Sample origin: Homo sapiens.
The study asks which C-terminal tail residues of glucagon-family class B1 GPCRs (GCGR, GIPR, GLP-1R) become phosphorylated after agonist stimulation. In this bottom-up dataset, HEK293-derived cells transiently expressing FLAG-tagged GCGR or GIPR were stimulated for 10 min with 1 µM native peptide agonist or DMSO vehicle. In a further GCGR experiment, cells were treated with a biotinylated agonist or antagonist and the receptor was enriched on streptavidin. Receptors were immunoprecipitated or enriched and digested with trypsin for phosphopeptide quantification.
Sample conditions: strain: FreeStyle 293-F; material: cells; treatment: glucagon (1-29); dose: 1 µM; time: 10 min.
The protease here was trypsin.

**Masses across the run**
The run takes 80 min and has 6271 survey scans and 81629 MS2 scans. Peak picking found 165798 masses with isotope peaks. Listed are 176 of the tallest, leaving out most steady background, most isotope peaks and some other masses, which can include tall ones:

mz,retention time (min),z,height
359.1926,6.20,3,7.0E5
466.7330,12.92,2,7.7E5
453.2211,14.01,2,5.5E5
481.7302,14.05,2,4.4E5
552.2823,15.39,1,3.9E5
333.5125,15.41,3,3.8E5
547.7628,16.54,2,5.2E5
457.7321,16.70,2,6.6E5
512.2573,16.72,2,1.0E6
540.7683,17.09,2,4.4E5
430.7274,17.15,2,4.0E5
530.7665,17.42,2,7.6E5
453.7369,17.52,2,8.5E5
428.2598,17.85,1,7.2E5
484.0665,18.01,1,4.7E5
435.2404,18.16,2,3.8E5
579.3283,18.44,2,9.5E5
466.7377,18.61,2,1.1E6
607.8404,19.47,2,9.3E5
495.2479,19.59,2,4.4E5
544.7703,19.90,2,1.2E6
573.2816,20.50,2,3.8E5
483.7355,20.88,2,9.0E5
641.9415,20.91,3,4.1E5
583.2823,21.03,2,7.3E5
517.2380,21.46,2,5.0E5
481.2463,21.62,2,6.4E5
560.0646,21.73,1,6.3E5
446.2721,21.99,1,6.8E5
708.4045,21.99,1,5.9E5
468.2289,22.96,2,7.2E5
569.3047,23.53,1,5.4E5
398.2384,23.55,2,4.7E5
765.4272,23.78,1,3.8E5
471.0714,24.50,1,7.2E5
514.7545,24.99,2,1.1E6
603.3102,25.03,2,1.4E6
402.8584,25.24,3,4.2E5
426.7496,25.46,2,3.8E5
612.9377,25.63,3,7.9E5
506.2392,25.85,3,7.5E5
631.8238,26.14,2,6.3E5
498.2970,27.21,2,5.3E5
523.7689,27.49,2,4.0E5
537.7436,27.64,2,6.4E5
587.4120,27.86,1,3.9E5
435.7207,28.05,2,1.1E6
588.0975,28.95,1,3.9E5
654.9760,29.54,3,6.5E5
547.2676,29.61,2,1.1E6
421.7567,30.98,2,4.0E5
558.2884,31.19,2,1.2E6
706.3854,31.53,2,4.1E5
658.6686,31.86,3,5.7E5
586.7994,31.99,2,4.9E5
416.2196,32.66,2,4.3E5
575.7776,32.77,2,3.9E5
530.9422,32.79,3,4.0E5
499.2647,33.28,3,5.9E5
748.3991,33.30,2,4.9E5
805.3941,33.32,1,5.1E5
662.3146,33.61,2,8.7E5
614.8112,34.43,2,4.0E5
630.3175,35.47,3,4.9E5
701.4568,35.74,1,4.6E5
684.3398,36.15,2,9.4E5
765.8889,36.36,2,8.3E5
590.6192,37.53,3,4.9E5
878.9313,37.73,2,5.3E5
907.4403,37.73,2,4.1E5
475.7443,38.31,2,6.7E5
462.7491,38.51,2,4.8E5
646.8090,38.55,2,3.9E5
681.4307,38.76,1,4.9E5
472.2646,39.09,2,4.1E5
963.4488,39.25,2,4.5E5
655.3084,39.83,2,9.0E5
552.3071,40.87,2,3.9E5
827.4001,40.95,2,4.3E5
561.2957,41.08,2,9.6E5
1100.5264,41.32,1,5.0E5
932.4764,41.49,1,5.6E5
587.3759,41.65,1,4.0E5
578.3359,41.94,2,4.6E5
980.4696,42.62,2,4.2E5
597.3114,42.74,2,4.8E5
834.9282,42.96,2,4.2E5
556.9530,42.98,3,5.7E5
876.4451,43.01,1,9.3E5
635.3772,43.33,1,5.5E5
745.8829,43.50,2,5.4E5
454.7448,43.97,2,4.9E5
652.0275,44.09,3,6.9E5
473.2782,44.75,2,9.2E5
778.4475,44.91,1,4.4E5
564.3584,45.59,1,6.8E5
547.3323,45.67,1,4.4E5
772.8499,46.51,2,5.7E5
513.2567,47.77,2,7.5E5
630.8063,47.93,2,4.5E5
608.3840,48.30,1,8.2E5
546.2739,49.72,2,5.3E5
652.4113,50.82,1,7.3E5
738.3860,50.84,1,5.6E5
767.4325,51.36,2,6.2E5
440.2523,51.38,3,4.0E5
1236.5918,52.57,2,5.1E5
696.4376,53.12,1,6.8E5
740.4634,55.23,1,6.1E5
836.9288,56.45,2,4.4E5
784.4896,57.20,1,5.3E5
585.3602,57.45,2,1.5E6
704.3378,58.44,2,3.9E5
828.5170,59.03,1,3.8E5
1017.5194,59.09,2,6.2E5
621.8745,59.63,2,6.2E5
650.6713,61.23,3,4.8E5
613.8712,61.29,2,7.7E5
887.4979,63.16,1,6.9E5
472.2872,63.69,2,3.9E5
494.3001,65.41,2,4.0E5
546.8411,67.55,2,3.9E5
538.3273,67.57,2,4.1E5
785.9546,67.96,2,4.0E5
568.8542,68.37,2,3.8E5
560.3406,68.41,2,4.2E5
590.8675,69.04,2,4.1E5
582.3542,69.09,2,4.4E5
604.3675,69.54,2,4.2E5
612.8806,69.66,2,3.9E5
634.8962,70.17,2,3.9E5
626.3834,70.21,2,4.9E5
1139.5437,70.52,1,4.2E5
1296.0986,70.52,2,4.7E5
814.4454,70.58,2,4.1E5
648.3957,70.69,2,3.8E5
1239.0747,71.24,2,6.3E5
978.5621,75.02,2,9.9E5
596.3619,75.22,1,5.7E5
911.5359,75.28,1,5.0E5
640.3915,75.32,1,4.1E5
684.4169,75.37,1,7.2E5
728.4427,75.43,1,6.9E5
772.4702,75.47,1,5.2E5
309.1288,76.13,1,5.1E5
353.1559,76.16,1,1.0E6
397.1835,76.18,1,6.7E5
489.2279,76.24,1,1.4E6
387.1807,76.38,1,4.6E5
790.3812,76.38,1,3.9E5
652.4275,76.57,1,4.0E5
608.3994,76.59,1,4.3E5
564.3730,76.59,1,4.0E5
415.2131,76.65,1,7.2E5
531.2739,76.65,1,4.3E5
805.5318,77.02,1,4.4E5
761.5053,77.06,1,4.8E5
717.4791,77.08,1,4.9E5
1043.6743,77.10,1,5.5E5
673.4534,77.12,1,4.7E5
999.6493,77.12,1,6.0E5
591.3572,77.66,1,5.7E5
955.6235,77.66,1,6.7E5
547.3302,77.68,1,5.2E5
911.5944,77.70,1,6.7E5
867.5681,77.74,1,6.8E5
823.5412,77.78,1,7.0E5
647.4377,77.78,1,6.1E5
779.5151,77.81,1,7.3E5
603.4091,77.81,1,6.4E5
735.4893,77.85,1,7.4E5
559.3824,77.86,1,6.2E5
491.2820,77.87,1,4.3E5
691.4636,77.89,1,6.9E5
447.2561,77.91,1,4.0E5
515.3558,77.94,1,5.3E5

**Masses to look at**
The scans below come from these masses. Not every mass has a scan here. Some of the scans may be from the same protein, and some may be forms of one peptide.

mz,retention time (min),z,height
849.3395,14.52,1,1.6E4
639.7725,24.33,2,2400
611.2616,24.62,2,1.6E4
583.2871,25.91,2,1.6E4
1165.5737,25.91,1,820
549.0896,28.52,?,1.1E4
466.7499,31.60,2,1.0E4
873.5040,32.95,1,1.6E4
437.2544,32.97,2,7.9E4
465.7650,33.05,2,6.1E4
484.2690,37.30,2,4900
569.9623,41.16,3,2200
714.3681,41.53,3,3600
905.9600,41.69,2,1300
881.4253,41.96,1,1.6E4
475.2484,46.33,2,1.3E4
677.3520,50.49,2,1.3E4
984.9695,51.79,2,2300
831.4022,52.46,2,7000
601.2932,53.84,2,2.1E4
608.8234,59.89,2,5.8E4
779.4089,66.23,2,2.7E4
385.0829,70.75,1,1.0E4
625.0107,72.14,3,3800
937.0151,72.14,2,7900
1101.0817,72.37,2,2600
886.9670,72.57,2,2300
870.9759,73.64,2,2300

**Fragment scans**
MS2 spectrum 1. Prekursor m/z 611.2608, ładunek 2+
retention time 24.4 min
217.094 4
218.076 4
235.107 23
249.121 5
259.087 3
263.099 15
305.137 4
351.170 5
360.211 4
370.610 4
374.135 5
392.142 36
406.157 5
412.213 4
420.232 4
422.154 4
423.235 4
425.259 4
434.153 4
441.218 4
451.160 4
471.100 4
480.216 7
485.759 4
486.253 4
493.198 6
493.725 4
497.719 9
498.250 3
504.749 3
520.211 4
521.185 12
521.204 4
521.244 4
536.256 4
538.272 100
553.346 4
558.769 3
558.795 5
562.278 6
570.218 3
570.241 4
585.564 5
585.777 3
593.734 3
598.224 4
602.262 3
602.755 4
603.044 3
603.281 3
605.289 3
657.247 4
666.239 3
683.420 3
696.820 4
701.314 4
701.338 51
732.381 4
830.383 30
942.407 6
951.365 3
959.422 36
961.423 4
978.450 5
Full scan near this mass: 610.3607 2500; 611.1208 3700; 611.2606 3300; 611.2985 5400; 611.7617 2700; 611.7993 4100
Matched peaks:
235.107 a2
263.099 b2
351.170 y5++
374.135 b3-H2O
392.142 b3
406.157 int(FEE)
422.154 int(EEY)
441.218 y3
480.216 y7++
521.185 b4
521.244 y4-NH3
538.272 y4
602.262 p-H2O++
602.755 p-NH3++
666.239 b5-H2O
701.338 y5
830.383 y6
942.407 y7-NH3
959.422 y7
Plausible peptides:
1. DFEEYPEHR, very high
Source protein: Exportin-1 (XPO1, O14980)

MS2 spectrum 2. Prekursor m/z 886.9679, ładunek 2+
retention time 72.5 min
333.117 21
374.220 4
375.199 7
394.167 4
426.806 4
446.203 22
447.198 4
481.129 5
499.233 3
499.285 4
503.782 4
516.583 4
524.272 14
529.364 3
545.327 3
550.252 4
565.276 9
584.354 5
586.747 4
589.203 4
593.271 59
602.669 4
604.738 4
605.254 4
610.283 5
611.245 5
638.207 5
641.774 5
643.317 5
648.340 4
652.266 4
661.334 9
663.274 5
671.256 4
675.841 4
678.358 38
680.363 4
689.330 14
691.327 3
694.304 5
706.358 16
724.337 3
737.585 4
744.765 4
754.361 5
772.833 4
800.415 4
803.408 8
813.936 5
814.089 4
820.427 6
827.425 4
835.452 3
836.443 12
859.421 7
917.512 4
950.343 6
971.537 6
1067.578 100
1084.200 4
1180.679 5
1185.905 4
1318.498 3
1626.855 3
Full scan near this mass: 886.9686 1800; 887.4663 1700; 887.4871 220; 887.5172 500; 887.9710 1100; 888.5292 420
Matched peaks:
333.117 int(NW[Dioxidation])
375.199 b3
446.203 int(LNW[Dioxidation])
524.272 y4
565.276 a4
593.271 b4
678.358 a5
689.330 b5-NH3
706.358 b5
800.415 y6
803.408 b6
1067.578 y9
1180.679 y10
Plausible peptides:
1. FLNW[Dioxidation]IPLGYIFETK, low
Source protein: Exportin-1 (XPO1, O14980), if the peptide is right

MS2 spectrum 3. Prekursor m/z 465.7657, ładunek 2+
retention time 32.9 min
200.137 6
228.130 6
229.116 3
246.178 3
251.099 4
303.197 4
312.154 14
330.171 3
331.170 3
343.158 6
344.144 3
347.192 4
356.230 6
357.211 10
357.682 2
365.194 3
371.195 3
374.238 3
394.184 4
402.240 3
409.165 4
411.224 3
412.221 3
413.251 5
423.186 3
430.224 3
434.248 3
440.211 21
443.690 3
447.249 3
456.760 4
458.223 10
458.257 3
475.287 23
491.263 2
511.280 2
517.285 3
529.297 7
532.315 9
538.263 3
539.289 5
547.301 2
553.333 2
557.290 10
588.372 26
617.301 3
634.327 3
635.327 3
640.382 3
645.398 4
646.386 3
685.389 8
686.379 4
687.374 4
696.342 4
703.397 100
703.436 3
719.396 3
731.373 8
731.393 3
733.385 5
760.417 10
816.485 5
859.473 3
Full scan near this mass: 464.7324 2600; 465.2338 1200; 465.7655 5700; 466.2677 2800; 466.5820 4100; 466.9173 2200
Matched peaks:
200.137 a2
229.116 int(ID)
246.178 y2
343.158 b3
356.230 y3-H2O
357.211 y3-NH3
374.238 y3
456.760 p-H2O++
458.223 int(DLTQ)
458.257 y4-NH3
475.287 y4
529.297 a5
539.289 b5-H2O
557.290 b5
588.372 y5
685.389 y6-H2O
686.379 y6-NH3
703.397 y6
816.485 y7
Plausible peptides:
1. [Carbamidomethyl]-GIDLTQVK, moderate
Source protein: Dihydrolipoyllysine-residue acetyltransferase component of pyruvate dehydrogenase complex, mitochondrial (DLAT, P10515), if the peptide is right

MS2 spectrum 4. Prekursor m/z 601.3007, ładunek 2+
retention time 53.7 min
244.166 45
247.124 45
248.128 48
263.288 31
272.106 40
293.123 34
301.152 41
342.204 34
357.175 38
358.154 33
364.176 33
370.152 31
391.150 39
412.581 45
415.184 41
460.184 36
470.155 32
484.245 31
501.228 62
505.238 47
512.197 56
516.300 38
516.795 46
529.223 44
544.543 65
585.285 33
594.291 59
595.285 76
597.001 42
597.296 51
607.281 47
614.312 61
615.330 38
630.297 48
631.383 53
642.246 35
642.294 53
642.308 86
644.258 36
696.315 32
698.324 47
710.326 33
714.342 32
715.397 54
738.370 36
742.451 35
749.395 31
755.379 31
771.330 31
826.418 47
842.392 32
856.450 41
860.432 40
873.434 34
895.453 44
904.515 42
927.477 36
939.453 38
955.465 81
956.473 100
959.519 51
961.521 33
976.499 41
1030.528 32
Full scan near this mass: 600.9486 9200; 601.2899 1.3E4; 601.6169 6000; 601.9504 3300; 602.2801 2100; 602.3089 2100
Matched peaks:
247.124 y2
357.175 b3
358.154 y3-H2O
501.228 a5
512.197 b5-NH3
529.223 b5
614.312 a6
642.308 b6
738.370 b7-NH3
755.379 b7
826.418 b8
955.465 b9
956.473 y9-H2O
Plausible peptides:
1. INEGDLIAEVE, very high
Source protein: Dihydrolipoyllysine-residue acetyltransferase component of pyruvate dehydrogenase complex, mitochondrial (DLAT, P10515)

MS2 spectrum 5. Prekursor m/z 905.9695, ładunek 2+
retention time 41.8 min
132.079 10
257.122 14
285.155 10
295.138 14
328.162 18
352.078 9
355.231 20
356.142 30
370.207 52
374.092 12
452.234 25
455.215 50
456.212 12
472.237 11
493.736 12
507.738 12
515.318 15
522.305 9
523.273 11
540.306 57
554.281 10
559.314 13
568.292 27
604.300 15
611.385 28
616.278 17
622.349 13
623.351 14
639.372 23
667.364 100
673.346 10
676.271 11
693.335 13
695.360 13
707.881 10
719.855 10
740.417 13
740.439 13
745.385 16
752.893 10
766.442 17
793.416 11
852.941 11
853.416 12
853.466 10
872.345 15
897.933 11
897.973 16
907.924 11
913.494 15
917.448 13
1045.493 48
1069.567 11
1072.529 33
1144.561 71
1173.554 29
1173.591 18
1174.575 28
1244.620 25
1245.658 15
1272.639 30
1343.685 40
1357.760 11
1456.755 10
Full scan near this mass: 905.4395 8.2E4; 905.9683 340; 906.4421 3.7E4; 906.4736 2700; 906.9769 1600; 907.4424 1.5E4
Matched peaks:
356.142 b3
455.215 b4
540.306 a5
559.314 y5
568.292 b5
639.372 a6
667.364 b6
766.442 b7
1045.493 y9
1144.561 y10
Plausible peptides:
1. PEEVLVVENDQGEVVR, low
Source protein: Exportin-1 (XPO1, O14980), if the peptide is right

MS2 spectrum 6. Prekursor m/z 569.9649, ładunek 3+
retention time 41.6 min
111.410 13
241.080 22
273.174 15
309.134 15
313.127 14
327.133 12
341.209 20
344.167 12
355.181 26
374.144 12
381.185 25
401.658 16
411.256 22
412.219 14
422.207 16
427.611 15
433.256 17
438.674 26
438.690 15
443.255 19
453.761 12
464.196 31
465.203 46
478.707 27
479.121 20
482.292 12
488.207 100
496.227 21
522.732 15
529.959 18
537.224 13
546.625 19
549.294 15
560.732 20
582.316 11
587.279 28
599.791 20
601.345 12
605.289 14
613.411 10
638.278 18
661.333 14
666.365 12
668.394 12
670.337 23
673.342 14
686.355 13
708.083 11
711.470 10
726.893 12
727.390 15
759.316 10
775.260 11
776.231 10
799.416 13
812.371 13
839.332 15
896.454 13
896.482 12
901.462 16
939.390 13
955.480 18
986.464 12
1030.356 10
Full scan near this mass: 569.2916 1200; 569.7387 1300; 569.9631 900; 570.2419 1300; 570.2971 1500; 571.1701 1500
Matched peaks:
482.292 b5
605.289 y11-NH3++
661.333 b13-H2O++
670.337 b13++
726.893 y13++
727.390 y13++ iso1
Plausible peptides:
1. ASPLLSGSQHFDVPPR, low
Source protein: Exportin-1 (XPO1, O14980), if the peptide is right

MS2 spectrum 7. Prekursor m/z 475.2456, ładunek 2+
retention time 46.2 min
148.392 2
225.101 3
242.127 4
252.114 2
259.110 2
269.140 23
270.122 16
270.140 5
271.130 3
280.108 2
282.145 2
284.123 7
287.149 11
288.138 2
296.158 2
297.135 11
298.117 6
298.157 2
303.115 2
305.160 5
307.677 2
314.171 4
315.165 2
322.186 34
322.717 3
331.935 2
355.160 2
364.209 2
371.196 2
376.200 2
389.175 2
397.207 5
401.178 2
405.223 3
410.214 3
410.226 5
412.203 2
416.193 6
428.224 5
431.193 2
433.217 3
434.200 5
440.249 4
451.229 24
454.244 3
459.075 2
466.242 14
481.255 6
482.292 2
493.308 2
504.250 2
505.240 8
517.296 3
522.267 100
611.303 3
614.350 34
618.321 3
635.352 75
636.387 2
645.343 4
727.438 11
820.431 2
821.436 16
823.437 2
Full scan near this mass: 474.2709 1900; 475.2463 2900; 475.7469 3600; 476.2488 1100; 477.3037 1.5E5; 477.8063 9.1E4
Matched peaks:
287.149 a2
296.158 int(LAE-H2O)
297.135 b2-H2O
298.117 b2-NH3
305.160 y2-NH3
314.171 int(LAE)
322.186 y2
410.214 b3-H2O
428.224 b3
433.217 y3-H2O
434.200 y3-NH3
451.229 y3
466.242 p-H2O++
481.255 b4-H2O
504.250 y4-H2O
505.240 y4-NH3
522.267 y4
618.321 y5-NH3
635.352 y5
821.436 y6
Plausible peptides:
1. QWLAEFR, very high
Source protein: Dihydrolipoyllysine-residue acetyltransferase component of pyruvate dehydrogenase complex, mitochondrial (DLAT, P10515)

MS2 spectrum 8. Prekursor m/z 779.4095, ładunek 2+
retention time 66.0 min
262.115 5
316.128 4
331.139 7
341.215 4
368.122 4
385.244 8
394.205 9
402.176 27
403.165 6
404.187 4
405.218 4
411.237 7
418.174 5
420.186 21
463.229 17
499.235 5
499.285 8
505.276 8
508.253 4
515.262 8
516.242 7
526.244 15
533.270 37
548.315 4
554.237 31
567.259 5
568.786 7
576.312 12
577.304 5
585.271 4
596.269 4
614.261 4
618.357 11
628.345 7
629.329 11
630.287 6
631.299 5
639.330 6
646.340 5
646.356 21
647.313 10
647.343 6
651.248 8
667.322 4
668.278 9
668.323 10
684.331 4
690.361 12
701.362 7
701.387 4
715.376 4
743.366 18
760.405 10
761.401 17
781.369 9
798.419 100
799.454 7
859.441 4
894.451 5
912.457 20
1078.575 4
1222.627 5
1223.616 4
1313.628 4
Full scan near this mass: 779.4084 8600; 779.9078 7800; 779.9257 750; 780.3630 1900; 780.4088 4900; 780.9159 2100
Matched peaks:
262.115 b2
331.139 b3-H2O
341.215 int(IIN)
385.244 int(SAII)
394.205 int(PPQA)
402.176 b4-H2O
403.165 b4-NH3
405.218 y3
420.186 b4
505.276 a5
515.262 b5-H2O
516.242 b5-NH3
533.270 b5
554.237 int(PPQAC[Carbamidomethyl])
618.357 a6
628.345 b6-H2O
629.329 b6-NH3
646.356 b6
667.322 int(PPQAC[Carbamidomethyl]I)
684.331 y6-NH3
701.362 y6
743.366 b7-NH3
760.405 b7
798.419 y7
912.457 y8
1313.628 b12
Plausible peptides:
1. NFSAIINPPQAC[Carbamidomethyl]IL, very high
Source protein: Dihydrolipoyllysine-residue acetyltransferase component of pyruvate dehydrogenase complex, mitochondrial (DLAT, P10515)

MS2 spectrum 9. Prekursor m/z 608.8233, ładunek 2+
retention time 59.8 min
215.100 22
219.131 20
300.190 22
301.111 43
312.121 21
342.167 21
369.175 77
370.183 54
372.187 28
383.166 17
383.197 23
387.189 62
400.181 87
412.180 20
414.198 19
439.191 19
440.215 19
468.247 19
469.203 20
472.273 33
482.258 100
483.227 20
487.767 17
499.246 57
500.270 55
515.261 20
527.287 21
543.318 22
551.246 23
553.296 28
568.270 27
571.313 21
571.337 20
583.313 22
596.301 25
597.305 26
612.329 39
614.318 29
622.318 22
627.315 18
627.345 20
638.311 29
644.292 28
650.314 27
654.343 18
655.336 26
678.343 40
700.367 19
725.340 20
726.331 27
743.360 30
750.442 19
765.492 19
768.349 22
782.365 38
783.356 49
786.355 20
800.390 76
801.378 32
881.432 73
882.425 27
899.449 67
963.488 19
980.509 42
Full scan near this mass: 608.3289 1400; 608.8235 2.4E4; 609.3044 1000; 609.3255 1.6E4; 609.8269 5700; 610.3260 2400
Matched peaks:
219.131 y2
300.190 y3-H2O
369.175 b4-H2O
387.189 b4
400.181 int(ANDV)
414.198 int(IAND)
482.258 b5-H2O
500.270 b5
543.318 a6
553.296 b6-H2O
571.313 b6
782.365 b8-H2O
783.356 b8-NH3
800.390 b8
881.432 b9-H2O
882.425 b9-NH3
899.449 b9
980.509 b10-H2O
Plausible peptides:
1. GVETIANDVVSL, very high
Source protein: Dihydrolipoyllysine-residue acetyltransferase component of pyruvate dehydrogenase complex, mitochondrial (DLAT, P10515)

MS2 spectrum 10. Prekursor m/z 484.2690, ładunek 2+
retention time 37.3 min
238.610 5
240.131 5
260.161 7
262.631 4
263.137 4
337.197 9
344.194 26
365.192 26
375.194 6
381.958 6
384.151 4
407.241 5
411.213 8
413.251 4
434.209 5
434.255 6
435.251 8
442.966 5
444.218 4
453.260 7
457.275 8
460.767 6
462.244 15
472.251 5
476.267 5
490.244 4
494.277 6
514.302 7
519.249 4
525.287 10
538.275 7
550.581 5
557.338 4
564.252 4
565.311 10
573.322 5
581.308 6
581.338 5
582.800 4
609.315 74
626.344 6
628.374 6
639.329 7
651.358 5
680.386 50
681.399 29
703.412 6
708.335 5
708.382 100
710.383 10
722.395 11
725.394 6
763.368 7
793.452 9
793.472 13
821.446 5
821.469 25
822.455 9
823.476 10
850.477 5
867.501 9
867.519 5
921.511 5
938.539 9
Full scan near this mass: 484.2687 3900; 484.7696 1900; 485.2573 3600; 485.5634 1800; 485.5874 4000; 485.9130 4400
Matched peaks:
260.161 y2
337.197 a4
365.192 b4
462.244 b5
609.315 b6
680.386 a7
708.382 b7
793.472 a8
821.469 b8
Plausible peptides:
1. AVGHPFVIQ, high
Source protein: Exportin-1 (XPO1, O14980)

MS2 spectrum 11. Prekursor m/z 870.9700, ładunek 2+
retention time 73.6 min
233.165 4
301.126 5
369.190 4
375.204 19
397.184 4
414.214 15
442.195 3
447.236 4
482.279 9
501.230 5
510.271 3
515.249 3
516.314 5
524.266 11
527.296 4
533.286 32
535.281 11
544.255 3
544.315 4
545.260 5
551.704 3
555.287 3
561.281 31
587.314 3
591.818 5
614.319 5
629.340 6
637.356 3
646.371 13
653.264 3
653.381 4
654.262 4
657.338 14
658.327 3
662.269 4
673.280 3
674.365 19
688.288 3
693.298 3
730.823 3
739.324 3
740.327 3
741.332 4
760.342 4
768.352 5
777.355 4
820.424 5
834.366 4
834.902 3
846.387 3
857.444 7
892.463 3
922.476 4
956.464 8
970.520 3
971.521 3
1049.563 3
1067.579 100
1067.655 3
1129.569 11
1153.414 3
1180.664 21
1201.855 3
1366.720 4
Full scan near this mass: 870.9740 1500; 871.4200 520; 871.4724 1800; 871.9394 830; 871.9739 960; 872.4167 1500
Matched peaks:
233.165 a2
375.204 b3
414.214 int(LNW)
524.266 y4
527.296 int(LNWI)
533.286 a4
544.255 b4-NH3
544.315 int(PLGYI)
561.281 b4
637.356 y5
646.371 a5
657.338 b5-NH3
674.365 b5
857.444 y7
970.520 y8
971.521 y8 iso1
1049.563 y9-H2O
1067.579 y9
1180.664 y10
1366.720 y11
Plausible peptides:
1. FLNWIPLGYIFETK, very high
Source protein: Exportin-1 (XPO1, O14980)

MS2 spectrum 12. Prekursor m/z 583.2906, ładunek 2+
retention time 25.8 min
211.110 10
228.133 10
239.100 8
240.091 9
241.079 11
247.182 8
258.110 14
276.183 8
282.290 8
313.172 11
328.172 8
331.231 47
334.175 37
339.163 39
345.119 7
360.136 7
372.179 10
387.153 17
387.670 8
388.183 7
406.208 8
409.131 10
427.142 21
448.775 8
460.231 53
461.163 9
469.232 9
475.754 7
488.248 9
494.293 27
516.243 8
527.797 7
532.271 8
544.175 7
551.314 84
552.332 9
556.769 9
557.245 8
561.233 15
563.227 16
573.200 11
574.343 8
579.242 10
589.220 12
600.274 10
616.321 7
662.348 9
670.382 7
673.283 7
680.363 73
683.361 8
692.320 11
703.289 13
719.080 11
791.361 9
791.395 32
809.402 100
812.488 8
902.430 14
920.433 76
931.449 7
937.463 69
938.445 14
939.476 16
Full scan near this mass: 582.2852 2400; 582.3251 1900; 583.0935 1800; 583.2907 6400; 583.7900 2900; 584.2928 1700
Matched peaks:
211.110 b2-H2O
228.133 int(VQ)
331.231 y3
334.175 int(GYL)
339.163 b3-H2O
460.231 y8-H2O++
469.232 y8++
494.293 y4
551.314 y5
662.348 y6-H2O
680.363 y6
791.395 y7-H2O
809.402 y7
920.433 y8-NH3
937.463 y8
Plausible peptides:
1. EVQEEGYLAK, very high
Source protein: Dihydrolipoyllysine-residue acetyltransferase component of pyruvate dehydrogenase complex, mitochondrial (DLAT, P10515)

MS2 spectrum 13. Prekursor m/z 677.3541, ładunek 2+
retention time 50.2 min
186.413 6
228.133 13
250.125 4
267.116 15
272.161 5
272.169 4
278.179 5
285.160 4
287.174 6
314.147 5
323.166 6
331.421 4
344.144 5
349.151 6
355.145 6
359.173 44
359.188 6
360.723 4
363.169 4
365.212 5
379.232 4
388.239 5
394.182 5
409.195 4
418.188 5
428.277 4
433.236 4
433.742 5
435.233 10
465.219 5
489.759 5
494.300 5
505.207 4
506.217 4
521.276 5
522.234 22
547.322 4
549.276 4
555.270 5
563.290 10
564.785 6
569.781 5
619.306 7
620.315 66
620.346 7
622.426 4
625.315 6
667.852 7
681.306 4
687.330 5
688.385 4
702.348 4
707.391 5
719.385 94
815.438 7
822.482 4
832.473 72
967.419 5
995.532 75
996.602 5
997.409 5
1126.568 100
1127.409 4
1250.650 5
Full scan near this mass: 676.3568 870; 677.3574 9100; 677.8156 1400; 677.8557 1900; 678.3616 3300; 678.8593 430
Matched peaks:
228.133 b2
272.169 y2
349.151 int(GQY)
359.173 b3
435.233 y3
489.759 y8-NH3++
505.207 b4-NH3
521.276 int(IMYI)
522.234 b4
555.270 y9-NH3++
563.290 y4
620.315 y5
702.348 y6-NH3
719.385 y6
815.438 y7-NH3
832.473 y7
995.532 y8
1126.568 y9
Plausible peptides:
1. NIMYIVGQYPR, very high
Source protein: Exportin-1 (XPO1, O14980)

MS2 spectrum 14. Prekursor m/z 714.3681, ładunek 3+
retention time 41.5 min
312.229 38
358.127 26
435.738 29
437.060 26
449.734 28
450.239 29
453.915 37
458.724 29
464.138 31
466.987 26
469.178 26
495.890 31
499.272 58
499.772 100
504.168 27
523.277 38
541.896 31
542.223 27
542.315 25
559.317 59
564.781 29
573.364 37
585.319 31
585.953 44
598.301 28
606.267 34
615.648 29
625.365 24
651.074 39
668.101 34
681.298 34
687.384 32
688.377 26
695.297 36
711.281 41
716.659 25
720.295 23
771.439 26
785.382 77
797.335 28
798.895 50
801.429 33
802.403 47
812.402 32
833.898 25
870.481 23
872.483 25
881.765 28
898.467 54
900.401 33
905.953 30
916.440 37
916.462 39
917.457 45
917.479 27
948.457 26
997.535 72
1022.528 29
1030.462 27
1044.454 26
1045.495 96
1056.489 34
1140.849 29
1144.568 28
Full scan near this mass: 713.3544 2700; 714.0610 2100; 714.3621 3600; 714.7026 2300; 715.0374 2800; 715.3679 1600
Matched peaks:
312.229 int(VLV)
449.734 b8++
450.239 b8++ iso1
458.724 y8++
499.272 b9++
559.317 y5
687.384 y6
785.382 b7
802.403 y7
898.467 b8
905.953 y16++
916.440 y8
997.535 b9
1045.495 y9
1144.568 y10
Plausible peptides:
1. MAKPEEVLVVENDQGEVVR, very high
Source protein: Exportin-1 (XPO1, O14980)

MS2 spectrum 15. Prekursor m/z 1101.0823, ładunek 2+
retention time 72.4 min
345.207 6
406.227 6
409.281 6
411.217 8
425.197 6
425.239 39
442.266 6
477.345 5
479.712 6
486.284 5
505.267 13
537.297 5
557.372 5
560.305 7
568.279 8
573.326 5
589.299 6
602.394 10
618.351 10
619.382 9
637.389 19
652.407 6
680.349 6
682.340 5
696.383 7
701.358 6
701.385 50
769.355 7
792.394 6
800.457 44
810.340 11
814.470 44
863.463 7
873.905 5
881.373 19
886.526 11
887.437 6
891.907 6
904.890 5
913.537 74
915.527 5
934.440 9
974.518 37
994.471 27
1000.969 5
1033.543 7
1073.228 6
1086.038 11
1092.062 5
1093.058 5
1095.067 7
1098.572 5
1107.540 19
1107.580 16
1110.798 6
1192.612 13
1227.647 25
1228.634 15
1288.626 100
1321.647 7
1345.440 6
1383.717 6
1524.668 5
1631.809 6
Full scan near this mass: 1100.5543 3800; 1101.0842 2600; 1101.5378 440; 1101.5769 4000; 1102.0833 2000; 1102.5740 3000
Matched peaks:
409.281 b4
425.239 int(PVDI)
505.267 int(DIYI)
619.382 b6-H2O
637.389 b6
701.385 int(PVDIYI)
800.457 b7
913.537 b8
974.518 y9
1227.647 b11
1288.626 y12
Plausible peptides:
1. IVPVDIYIPGC[Carbamidomethyl]PPTAEALLY, high
Source protein: NADH dehydrogenase [ubiquinone] iron-sulfur protein 7, mitochondrial (NDUFS7, O75251)

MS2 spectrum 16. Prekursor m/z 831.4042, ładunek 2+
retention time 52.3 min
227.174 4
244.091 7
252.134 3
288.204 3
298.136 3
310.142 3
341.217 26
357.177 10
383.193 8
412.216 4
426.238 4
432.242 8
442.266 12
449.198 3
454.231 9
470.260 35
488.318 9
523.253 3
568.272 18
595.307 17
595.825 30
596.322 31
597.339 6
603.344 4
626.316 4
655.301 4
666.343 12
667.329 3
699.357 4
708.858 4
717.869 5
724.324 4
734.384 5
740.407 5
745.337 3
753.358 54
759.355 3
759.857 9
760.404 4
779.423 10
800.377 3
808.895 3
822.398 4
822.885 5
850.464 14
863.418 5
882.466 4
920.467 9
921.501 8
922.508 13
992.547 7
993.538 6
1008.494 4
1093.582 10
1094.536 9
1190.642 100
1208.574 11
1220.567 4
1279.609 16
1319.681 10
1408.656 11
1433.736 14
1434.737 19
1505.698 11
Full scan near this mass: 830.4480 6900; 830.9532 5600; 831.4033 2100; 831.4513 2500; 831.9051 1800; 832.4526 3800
Matched peaks:
288.204 y2
383.193 b3
426.238 a4
454.231 b4
488.318 y4
568.272 b5
603.344 y5
655.301 b6
724.324 b7-H2O
734.384 y6
753.358 y13++
822.398 p-H2O++
822.885 p-NH3++
920.467 y7
1094.536 y9
1208.574 y10
1279.609 y11
1408.656 y12
1505.698 y13
Plausible peptides:
1. [Carbamidomethyl]-VPEANSSWMDTVIR, high
Source protein: Dihydrolipoyllysine-residue acetyltransferase component of pyruvate dehydrogenase complex, mitochondrial (DLAT, P10515)

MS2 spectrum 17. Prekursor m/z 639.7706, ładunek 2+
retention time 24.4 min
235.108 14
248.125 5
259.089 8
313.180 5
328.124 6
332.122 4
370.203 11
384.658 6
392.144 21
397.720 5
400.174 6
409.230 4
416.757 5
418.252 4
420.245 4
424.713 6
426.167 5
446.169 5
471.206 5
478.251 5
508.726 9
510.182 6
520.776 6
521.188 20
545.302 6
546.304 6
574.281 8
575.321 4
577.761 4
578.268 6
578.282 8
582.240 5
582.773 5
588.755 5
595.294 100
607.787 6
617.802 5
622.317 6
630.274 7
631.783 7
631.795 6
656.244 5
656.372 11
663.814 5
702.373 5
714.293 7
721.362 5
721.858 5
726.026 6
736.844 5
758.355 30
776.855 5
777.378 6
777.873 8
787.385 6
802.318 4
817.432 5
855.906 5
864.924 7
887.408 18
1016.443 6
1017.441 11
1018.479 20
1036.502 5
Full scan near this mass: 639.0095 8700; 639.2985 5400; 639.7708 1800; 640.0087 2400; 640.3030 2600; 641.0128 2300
Compared with scan 1, this peptide measures about 57.02 Da heavier. Shared peaks include scan 1's b3 and b4. Moved by the same mass, divided by the ion's charge: that scan's y4 to 595.294, y5 to 758.355, y6 to 887.408, y7 to 1016.443, y7++ to 508.726.
Matched peaks:
235.108 a2
392.144 b3
508.726 y7++
521.188 b4
578.268 y4-NH3
595.294 y4
758.355 y5
887.408 y6
1016.443 y7
Plausible peptides:
1. DFEEYPEH[Carbamidomethyl]R, low
2. DFEEYPE[Carbamidomethyl]HR, very low
Same sequence; the site is what is uncertain.
Source protein: Exportin-1 (XPO1, O14980), if the peptide is right

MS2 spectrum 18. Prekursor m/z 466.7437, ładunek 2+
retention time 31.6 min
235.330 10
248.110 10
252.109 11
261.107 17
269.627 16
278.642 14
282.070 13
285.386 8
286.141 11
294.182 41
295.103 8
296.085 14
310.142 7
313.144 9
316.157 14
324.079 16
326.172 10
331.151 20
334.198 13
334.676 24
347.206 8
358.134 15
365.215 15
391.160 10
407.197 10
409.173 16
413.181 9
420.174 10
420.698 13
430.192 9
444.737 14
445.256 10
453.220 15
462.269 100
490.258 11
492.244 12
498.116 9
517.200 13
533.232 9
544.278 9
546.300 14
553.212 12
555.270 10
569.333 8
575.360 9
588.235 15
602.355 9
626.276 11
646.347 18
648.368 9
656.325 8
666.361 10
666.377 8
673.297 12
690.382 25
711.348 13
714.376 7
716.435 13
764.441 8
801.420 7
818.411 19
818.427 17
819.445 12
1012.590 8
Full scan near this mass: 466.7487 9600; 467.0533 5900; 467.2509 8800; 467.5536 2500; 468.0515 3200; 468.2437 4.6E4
Matched peaks:
294.182 y2
326.172 int(DIP)
347.206 y3-H2O
358.134 b3
365.215 y3
462.269 y4
575.360 y5
690.382 y6
801.420 y7-NH3
818.427 y7
Plausible peptides:
1. NQDIPAFK, very high
Source protein: Exportin-1 (XPO1, O14980)

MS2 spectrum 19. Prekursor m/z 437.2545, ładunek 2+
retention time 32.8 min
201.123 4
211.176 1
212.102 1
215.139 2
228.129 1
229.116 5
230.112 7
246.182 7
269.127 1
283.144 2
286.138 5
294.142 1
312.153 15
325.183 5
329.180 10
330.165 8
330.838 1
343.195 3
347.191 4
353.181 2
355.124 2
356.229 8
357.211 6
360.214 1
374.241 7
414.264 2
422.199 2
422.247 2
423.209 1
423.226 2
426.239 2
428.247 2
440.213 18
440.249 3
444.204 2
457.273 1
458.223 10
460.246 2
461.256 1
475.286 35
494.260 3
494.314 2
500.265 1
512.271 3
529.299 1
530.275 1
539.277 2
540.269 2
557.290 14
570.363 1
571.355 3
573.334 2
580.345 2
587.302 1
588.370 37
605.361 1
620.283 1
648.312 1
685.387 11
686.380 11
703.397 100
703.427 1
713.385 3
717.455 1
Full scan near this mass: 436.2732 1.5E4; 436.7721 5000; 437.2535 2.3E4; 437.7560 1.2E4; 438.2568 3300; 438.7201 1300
Matched peaks:
201.123 int(ID-CO)
212.102 int(TQ-H2O)
215.139 int(LT)
229.116 int(ID)
230.112 int(TQ)
246.182 y2
286.138 b3
312.153 int(DLT-H2O)
329.180 int(TQV)
330.165 int(DLT)
343.195 y6-H2O++
356.229 y3-H2O
357.211 y3-NH3
374.241 y3
428.247 p-H2O++
457.273 y4-H2O
458.223 int(DLTQ)
475.286 y4
500.265 b5
570.363 y5-H2O
571.355 y5-NH3
588.370 y5
685.387 y6-H2O
686.380 y6-NH3
703.397 y6
Plausible peptides:
1. GIDLTQVK, very high
Source protein: Dihydrolipoyllysine-residue acetyltransferase component of pyruvate dehydrogenase complex, mitochondrial (DLAT, P10515)

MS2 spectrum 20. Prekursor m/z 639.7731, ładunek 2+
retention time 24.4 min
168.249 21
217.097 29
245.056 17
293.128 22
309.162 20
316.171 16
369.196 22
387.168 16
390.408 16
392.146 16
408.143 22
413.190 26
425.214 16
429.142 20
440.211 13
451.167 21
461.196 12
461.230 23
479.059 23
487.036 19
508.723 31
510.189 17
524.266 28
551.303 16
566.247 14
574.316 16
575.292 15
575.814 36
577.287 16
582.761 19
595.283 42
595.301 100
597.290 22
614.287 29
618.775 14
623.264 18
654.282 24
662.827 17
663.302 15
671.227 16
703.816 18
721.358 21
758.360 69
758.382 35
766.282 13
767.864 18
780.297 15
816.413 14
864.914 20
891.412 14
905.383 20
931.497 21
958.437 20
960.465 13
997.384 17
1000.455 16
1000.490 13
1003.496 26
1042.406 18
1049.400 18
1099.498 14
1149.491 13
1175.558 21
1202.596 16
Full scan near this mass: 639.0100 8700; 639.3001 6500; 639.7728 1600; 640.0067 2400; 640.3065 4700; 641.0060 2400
Against scan 1, the neutral mass is about 57.02 Da heavier. Shared peaks include that scan's b3. Shifted by that mass, divided by the ion's charge: that scan's y4 to 595.301, y5 to 758.360, y7++ to 508.723.
Matched peaks:
369.196 y2
392.146 b3
508.723 y7++
577.287 y4-H2O
595.301 y4
758.360 y5
Plausible peptides:
1. DFEEYPEH[Carbamidomethyl]R, low
Source protein: Exportin-1 (XPO1, O14980), if the peptide is right

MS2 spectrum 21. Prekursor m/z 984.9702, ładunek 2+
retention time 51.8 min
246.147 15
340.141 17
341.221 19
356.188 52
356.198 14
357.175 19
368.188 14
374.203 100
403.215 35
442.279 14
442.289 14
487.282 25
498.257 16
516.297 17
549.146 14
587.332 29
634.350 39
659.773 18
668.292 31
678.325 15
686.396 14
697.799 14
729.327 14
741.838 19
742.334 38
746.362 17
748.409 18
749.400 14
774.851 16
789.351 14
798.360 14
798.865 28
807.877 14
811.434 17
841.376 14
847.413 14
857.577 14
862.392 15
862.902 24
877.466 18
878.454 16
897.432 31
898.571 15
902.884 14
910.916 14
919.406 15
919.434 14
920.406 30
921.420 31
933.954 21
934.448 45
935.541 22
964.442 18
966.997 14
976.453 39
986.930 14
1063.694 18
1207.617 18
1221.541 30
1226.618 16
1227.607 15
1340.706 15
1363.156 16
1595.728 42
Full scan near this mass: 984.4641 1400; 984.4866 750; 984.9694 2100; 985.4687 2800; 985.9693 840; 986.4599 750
Matched peaks:
246.147 y2
357.175 y3-NH3
374.203 y3
487.282 y4
634.350 y5
659.773 b12-NH3++
668.292 b12++
741.838 b13++
748.409 y6
789.351 b14-H2O++
798.360 b14++
862.392 b15++
862.902 b15++ iso1
910.916 b16-NH3++
919.434 b16++
964.442 b9
976.453 p-NH3++
1221.541 b11
1595.728 b14
Plausible peptides:
1. LAYSNGKDDEQNFIQNL, moderate
Source protein: Exportin-1 (XPO1, O14980), if the peptide is right

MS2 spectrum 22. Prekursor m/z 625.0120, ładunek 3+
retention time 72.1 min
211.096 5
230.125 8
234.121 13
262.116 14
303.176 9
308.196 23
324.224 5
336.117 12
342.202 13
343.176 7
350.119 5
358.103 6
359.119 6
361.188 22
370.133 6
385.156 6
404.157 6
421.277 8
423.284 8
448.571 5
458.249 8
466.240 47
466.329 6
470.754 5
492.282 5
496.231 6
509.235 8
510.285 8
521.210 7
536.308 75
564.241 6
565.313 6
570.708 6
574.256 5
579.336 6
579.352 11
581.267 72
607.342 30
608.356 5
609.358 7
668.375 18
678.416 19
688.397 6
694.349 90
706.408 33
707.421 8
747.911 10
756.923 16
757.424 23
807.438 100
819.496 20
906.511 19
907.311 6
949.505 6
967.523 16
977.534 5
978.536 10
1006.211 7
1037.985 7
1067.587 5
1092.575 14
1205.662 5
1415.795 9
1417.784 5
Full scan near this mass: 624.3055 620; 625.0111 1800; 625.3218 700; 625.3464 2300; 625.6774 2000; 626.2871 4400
Matched peaks:
234.121 a2
262.116 b2
303.176 y2
308.196 int(PPL)
342.202 int(LLD)
343.176 b3-H2O
361.188 b3
421.277 int(PPLL)
466.240 y3
536.308 int(PPLLD)
564.241 y4-NH3
581.267 y4
607.342 int(PPLLDA)
609.358 int(PLLDAV)
668.375 b6
694.349 y5
747.911 y13-H2O++
756.923 y13++
757.424 y13++ iso1
807.438 y6
906.511 y7
949.505 b9-H2O
967.523 b9
977.534 y8
1092.575 y9
1205.662 y10
1415.795 y12
Plausible peptides:
1. NFVPPLLDAVLIDYQR, very high
Source protein: Exportin-1 (XPO1, O14980)

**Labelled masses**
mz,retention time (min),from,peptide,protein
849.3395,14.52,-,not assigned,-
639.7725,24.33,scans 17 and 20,DFEEYPEH[Carbamidomethyl]R (uncertain),"XPO1, if the peptide is right"
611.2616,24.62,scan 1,DFEEYPEHR,XPO1
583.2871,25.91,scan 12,EVQEEGYLAK,DLAT
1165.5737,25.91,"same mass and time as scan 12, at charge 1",EVQEEGYLAK,DLAT
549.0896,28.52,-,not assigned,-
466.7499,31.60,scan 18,NQDIPAFK,XPO1
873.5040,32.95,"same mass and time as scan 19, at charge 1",GIDLTQVK,DLAT
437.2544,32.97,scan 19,GIDLTQVK,DLAT
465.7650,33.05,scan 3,[Carbamidomethyl]-GIDLTQVK (uncertain),"DLAT, if the peptide is right"
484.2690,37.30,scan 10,AVGHPFVIQ,XPO1
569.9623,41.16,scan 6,ASPLLSGSQHFDVPPR (only a guess),"XPO1, if the peptide is right"
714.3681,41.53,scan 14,MAKPEEVLVVENDQGEVVR,XPO1
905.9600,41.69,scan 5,PEEVLVVENDQGEVVR (uncertain),"XPO1, if the peptide is right"
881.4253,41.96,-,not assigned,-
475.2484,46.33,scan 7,QWLAEFR,DLAT
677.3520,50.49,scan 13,NIMYIVGQYPR,XPO1
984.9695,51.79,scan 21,LAYSNGKDDEQNFIQNL (uncertain),"XPO1, if the peptide is right"
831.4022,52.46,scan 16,[Carbamidomethyl]-VPEANSSWMDTVIR,DLAT
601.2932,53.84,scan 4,INEGDLIAEVE,DLAT
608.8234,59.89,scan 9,GVETIANDVVSL,DLAT
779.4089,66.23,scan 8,NFSAIINPPQAC[Carbamidomethyl]IL,DLAT
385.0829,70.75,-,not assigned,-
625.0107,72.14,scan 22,NFVPPLLDAVLIDYQR,XPO1
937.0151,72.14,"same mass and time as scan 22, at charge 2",NFVPPLLDAVLIDYQR,XPO1
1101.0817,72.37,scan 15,IVPVDIYIPGC[Carbamidomethyl]PPTAEALLY,NDUFS7
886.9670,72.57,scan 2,FLNW[Dioxidation]IPLGYIFETK (only a guess),"XPO1, if the peptide is right"
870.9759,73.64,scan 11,FLNWIPLGYIFETK,XPO1

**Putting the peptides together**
- Scans 1, 10, 11, 13, 14, 18 and 22: 7 peptides of Exportin-1 (XPO1, O14980). These scans cover residues 232-245, 424-442, 543-553, 701-709, 775-790, 837-845 and 1005-1012 of its 1071 residues. Scans 2, 5, 6, 17, 20 and 21 may belong here too.
- Scans 4, 7, 8, 9, 12, 16 and 19: 7 peptides of Dihydrolipoyllysine-residue acetyltransferase component of pyruvate dehydrogenase complex, mitochondrial (DLAT, P10515). These scans cover residues 119-129, 265-274, 369-376, 491-504, 533-544, 575-588 and 630-636 of its 647 residues. Scan 3 may belong here too.